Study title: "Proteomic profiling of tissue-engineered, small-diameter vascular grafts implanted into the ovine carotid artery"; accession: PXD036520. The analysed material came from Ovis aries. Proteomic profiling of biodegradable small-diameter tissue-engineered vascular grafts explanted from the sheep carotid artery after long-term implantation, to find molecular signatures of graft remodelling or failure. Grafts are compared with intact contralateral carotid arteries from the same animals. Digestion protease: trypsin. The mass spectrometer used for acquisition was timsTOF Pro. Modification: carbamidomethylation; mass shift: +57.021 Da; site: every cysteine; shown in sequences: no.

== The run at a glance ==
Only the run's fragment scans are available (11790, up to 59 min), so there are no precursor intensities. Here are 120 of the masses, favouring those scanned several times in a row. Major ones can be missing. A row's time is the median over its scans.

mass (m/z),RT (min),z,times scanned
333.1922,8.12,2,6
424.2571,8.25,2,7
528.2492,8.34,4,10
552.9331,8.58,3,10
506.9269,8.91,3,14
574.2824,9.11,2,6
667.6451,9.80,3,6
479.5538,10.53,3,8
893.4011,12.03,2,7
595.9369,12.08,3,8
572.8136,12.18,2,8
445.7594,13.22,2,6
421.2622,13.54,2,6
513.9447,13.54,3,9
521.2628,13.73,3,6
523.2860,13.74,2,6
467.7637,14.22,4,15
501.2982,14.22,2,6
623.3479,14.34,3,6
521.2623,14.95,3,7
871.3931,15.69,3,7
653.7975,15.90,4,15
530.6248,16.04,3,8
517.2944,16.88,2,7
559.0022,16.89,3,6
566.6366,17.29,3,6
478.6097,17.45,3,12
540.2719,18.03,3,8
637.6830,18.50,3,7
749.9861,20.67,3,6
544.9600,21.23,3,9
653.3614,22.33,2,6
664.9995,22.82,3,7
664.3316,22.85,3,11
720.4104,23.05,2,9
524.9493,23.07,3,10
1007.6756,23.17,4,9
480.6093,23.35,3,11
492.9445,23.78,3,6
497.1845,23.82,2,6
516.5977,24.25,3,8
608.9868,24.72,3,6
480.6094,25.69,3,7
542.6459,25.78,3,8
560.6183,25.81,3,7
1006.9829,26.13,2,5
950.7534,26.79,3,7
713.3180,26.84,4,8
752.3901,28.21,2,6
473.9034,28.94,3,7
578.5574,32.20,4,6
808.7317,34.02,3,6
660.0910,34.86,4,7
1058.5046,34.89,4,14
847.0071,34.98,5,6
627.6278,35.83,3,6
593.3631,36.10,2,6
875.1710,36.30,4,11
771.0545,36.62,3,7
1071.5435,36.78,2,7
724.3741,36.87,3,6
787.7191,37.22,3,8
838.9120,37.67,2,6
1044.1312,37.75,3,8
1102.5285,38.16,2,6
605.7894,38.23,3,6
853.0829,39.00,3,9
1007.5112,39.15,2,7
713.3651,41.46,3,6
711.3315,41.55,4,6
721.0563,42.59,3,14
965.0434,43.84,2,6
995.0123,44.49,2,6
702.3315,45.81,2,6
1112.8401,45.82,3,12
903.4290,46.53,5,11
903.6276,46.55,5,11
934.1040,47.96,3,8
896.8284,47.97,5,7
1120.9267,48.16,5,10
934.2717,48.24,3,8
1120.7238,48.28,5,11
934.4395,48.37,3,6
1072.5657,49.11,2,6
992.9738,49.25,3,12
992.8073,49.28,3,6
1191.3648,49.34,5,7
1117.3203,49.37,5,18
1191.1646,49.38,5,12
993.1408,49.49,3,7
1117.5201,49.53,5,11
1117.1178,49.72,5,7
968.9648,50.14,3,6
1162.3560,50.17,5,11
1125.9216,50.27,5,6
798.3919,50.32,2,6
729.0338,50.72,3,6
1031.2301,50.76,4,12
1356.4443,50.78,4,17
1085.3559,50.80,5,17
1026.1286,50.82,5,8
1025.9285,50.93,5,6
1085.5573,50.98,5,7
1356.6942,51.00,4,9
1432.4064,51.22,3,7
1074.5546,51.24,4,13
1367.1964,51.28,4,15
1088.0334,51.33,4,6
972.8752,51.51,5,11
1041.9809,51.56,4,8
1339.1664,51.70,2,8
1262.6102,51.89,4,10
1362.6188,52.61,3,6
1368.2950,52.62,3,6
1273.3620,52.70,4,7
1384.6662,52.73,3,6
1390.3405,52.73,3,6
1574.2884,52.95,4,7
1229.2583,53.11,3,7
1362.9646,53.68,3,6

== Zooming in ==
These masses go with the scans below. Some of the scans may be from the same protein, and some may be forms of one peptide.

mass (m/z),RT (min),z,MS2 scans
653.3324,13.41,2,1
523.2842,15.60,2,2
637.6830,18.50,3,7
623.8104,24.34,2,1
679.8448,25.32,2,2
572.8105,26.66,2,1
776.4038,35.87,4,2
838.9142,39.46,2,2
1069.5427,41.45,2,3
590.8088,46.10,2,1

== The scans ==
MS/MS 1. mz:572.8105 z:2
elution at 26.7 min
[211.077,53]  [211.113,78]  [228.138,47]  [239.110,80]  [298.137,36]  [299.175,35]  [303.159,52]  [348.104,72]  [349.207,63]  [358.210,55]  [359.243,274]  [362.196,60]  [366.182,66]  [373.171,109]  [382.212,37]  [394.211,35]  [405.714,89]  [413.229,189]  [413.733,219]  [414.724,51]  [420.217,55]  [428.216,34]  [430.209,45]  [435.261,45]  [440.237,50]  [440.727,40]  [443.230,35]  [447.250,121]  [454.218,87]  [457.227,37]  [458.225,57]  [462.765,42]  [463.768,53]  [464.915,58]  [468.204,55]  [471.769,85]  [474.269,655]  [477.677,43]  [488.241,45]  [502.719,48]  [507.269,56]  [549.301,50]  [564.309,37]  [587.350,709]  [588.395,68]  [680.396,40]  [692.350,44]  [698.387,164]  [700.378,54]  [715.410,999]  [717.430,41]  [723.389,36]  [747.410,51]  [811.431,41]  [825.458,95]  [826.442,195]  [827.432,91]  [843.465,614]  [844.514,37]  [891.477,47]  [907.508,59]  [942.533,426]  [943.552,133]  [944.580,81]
Assignment: AMVQQLDALR
Confidence: firm
Assigned peaks:
349.207 y6-H2O^2
358.210 y6^2
359.243 y3
413.229 y7-H2O^2
428.216 int(QLDA)
430.209 b4
462.765 y8-H2O^2
471.769 y8^2
474.269 y4
587.350 y5
698.387 y6-NH3
715.410 y6
825.458 y7-H2O
826.442 y7-NH3
843.465 y7
942.533 y8

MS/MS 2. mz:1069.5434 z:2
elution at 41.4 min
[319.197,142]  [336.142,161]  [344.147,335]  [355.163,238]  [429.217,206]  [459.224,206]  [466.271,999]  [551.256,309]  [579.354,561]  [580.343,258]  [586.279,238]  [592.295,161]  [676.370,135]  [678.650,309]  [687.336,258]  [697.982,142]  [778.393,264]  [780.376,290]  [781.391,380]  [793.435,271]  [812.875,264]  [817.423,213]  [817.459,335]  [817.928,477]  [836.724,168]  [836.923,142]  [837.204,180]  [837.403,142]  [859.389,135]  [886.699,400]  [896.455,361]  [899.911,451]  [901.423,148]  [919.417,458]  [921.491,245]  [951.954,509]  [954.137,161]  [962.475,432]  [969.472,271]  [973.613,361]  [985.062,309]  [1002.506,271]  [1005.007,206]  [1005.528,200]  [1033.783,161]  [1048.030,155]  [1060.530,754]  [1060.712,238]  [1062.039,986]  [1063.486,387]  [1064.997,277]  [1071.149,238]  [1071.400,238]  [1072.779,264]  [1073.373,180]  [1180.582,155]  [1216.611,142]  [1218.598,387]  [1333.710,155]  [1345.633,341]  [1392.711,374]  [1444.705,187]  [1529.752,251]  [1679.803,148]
Assignment: EIFDSRGNPTVEVDLFTAK
Confidence: firm
Assigned peaks:
319.197 y3
344.147 int(EVD)
466.271 y4
579.354 y5
676.370 y6-H2O
780.376 b14^2
793.435 y7
817.423 y15^2
836.923 b15^2
901.423 b8-H2O
919.417 b8
951.954 b17-H2O^2
1005.007 y18^2
1060.530 p-H2O^2
1216.611 b11
1333.710 y12
1345.633 b12
1444.705 b13

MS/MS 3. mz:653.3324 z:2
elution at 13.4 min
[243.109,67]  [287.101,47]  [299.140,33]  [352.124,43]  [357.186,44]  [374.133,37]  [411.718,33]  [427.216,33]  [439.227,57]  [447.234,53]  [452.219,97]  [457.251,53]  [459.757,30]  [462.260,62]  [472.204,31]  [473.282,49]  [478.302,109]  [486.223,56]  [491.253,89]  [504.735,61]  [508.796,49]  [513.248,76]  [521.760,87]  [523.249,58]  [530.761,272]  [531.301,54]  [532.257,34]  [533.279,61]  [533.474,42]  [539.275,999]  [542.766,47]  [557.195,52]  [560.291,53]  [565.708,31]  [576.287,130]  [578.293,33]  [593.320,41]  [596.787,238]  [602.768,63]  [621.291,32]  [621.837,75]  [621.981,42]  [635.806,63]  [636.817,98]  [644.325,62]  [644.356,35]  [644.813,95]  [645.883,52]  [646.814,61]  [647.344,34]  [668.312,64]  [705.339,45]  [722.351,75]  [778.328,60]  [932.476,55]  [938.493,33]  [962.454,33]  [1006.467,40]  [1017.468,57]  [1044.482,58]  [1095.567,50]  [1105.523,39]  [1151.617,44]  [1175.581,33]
Assignment: LDQQVEDFRR
Confidence: good
Assigned peaks:
472.204 int(QVED)
530.761 y8-NH3^2
539.275 y8^2
576.287 y4-NH3
593.320 y4
596.787 y9^2
644.325 p-H2O^2
644.813 p-NH3^2
705.339 y5-NH3
722.351 y5
932.476 y7-NH3

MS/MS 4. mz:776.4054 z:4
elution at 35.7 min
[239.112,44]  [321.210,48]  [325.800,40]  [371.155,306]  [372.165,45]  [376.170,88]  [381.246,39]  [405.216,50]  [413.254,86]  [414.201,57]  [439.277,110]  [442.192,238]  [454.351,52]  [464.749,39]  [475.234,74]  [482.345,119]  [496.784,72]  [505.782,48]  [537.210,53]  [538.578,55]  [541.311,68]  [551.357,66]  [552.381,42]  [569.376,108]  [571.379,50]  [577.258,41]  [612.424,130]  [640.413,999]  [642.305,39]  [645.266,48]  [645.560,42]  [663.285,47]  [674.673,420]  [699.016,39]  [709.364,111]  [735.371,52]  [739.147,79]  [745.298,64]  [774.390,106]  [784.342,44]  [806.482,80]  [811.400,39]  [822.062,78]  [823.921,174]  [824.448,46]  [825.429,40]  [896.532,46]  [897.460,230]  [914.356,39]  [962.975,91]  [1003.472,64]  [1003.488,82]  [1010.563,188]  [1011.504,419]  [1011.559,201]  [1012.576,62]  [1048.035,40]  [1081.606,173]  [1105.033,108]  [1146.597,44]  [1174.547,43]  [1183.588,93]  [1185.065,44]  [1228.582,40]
Assignment: RVIISAPSADAPMFVMGVNHEKYNNTLK
Confidence: good
Assigned peaks:
371.155 int(PSAD)
376.170 int(PMF)
442.192 int(PSADA)
454.351 a4
482.345 b4
496.784 b10-H2O^2
505.782 b10^2
541.311 b11^2
569.376 b5
612.424 a6
640.413 b6
674.673 y17^3
735.371 y6-NH3
774.390 y13^2
806.482 b8-H2O
823.921 y14^2
897.460 y15^2
962.975 y16^2
1010.563 b10
1011.504 y17^2
1011.559 b10 iso1
1081.606 b11
1146.597 y9
1174.547 y21-H2O^2
1183.588 y21^2

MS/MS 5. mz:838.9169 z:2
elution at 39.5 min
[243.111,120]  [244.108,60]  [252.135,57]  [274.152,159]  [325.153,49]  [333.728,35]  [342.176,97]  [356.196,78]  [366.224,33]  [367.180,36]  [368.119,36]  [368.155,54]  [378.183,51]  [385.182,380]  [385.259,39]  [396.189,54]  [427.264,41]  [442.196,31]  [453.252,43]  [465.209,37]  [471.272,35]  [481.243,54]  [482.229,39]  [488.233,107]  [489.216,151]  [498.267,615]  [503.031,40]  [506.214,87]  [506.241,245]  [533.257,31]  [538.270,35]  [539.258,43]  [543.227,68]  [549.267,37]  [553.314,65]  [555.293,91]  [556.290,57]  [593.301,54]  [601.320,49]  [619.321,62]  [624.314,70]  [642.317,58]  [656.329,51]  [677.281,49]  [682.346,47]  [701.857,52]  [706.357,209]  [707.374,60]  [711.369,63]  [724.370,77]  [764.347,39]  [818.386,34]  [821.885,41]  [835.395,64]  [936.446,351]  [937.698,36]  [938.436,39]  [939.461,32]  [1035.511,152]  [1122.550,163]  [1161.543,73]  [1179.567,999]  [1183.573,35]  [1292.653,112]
Assignment: (carb)-VNQIGSVTESLQACK
Confidence: fair
Competing matches: (carb)-VNQIGSVTESIQACK [speculative]
These differ only by I and L, which have the same mass.
Assigned peaks for the leading candidate:
243.111 int(NQ)
367.180 b3-H2O
368.155 b3-NH3
378.183 y3
385.182 b3
481.243 b4-NH3
488.233 y4-H2O
489.216 y4-NH3
498.267 b4
506.241 y4
538.270 b5-NH3
555.293 b5
619.321 y5
624.314 b6-H2O
642.317 b6
701.857 y13-H2O^2
706.357 y6
724.370 b7-NH3
818.386 y7-NH3
835.395 y7
936.446 y8
1035.511 y9
1122.550 y10
1161.543 y11-H2O
1179.567 y11
1292.653 y12

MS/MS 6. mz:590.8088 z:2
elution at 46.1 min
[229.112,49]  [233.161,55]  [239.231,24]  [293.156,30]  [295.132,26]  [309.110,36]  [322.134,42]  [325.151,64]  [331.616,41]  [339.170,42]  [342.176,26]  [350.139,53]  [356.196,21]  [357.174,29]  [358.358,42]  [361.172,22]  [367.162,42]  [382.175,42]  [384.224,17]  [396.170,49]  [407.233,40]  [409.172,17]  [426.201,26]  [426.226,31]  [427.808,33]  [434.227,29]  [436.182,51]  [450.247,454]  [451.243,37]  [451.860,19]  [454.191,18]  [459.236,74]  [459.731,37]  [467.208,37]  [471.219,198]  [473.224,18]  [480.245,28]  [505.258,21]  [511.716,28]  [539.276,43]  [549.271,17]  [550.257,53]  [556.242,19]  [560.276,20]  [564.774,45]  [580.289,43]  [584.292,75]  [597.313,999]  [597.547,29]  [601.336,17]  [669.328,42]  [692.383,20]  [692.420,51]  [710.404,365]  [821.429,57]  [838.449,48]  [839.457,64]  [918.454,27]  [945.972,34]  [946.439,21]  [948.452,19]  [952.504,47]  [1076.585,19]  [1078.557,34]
Assignment: DLNQLFGFAR
Confidence: firm
Assigned peaks:
325.151 b3-H2O
450.247 y4
454.191 b4-NH3
471.219 b4
580.289 y5-NH3
597.313 y5
710.404 y6
821.429 y7-NH3
838.449 y7
952.504 y8

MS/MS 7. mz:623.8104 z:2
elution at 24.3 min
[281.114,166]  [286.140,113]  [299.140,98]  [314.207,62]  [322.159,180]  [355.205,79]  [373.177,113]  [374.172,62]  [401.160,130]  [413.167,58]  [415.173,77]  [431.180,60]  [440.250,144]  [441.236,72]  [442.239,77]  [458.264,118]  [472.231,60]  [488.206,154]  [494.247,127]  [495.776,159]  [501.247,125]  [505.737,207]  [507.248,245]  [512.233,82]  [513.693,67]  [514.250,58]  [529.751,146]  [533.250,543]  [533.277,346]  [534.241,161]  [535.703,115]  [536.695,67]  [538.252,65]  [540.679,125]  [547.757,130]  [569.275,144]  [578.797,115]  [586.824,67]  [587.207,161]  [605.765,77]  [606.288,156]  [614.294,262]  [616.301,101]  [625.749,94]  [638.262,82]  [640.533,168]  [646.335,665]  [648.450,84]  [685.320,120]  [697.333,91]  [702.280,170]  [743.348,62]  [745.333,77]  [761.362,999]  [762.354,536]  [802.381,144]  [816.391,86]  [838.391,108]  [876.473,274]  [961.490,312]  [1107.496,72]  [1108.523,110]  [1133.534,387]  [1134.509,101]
Assignment: IGDSIDLTCPR
Confidence: firm
Assigned peaks:
286.140 b3
373.177 b4
415.173 y3-NH3
431.180 int(DSID)
472.231 y8-H2O^2
529.751 y9-H2O^2
533.250 y4
646.335 y5
743.348 y6-H2O
761.362 y6
961.490 y8
1133.534 y10

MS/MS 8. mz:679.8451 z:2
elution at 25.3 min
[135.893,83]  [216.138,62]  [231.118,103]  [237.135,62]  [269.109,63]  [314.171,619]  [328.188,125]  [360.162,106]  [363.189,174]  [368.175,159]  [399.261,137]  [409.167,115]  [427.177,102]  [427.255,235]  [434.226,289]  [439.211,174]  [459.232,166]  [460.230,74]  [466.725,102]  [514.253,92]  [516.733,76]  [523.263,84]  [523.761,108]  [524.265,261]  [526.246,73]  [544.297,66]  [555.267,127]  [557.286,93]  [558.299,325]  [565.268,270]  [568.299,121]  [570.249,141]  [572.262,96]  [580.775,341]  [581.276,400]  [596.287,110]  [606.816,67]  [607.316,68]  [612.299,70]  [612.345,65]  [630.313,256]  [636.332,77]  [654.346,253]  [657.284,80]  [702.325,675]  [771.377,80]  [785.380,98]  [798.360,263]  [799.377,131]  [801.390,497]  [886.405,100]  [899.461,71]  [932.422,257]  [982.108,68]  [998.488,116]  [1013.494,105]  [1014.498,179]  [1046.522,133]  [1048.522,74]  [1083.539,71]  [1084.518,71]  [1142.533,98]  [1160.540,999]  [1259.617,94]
Assignment: VVDLMVHMASKE
Confidence: firm
Assigned peaks:
231.118 int(MV)
237.135 int(VH)
269.109 int(HM)
314.171 b3
328.188 int(VDL)
360.162 int(DLM)
363.189 y3
368.175 int(MVH)
399.261 a4
427.177 int(HMAS)
427.255 b4
434.226 y4
439.211 int(VHMA)
466.725 y8^2
514.253 y9-H2O^2
523.263 y9^2
523.761 y9^2 iso1
558.299 b5
565.268 y5
572.262 y10-NH3^2
580.775 y10^2
581.276 y10^2 iso1
630.313 y11^2
702.325 y6
801.390 y7
932.422 y8
1083.539 b10
1142.533 y10-H2O
1160.540 y10
1259.617 y11

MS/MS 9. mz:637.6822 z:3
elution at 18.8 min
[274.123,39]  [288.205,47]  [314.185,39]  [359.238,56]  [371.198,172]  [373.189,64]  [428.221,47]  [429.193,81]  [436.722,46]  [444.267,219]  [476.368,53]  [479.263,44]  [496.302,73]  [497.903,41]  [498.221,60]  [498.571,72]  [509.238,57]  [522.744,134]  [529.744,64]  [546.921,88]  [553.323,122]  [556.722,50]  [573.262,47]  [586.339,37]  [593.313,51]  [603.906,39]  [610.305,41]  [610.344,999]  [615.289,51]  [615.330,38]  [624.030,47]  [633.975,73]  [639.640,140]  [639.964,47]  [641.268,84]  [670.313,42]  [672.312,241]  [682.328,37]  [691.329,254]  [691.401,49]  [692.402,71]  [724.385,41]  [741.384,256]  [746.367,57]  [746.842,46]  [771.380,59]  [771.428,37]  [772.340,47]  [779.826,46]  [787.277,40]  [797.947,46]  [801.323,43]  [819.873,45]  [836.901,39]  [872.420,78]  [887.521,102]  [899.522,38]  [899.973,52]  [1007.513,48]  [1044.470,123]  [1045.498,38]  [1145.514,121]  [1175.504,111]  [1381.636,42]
Assignment: unknown

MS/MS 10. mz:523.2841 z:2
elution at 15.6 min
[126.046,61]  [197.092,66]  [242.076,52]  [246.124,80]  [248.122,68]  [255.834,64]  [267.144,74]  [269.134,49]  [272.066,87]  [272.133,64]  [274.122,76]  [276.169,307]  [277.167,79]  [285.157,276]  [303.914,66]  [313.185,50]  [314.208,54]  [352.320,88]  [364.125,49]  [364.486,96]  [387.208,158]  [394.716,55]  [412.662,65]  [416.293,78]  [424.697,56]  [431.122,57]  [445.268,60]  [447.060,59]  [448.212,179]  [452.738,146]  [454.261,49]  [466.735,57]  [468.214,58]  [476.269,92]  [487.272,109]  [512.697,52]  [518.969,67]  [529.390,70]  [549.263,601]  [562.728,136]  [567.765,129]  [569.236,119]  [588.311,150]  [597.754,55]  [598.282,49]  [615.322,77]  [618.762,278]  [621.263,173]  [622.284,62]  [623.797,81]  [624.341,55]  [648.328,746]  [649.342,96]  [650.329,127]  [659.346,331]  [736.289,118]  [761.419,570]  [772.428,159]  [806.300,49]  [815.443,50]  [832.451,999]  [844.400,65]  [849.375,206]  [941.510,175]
Assignment: NVALVTGDTR
Confidence: firm
Assigned peaks:
197.092 b2-NH3
267.144 b3-H2O
276.169 y2
285.157 b3
314.208 int(LVT)
448.212 y4
549.263 y5
648.328 y6
761.419 y7
832.451 y8

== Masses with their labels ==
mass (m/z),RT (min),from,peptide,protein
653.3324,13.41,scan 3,LDQQVEDFRR,APOA4
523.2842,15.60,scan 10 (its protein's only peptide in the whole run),NVALVTGDTR,Extracellular matrix protein 1 (A0A836AM15) (rests on one peptide)
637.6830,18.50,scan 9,not assigned,-
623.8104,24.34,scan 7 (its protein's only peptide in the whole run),IGDSIDLTCPR,Complement component C6 (A0A836CVL3) (rests on one peptide)
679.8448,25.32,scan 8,VVDLMVHMASKE,GAPDH
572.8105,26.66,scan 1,AMVQQLDALR,APOA4
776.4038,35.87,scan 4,RVIISAPSADAPMFVMGVNHEKYNNTLK,a variant or close relative of GAPDH
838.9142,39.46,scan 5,(carb)-VNQIGSVTESLQACK (I or L uncertain),phosphopyruvate hydratase (A0A836A8M8)
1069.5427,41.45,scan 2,EIFDSRGNPTVEVDLFTAK,phosphopyruvate hydratase (A0A836A8M8)
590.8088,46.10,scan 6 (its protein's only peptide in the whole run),DLNQLFGFAR,DPP7 (rests on one peptide)

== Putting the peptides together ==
- Scans 1 and 3: 2 peptides of Apolipoprotein A4 (APOA4, A0AC11CKK6). These scans cover residues 296-305 and 317-326 of its 380 residues.
- Scans 2 and 5: 2 peptides of phosphopyruvate hydratase (JEQ12_003735, A0A836A8M8). These scans cover residues 27-45 and 361-375 of its 451 residues.
- Scans 4 and 8: 2 peptides of Glyceraldehyde-3-phosphate dehydrogenase (GAPDH, Q28554) or of its close relatives.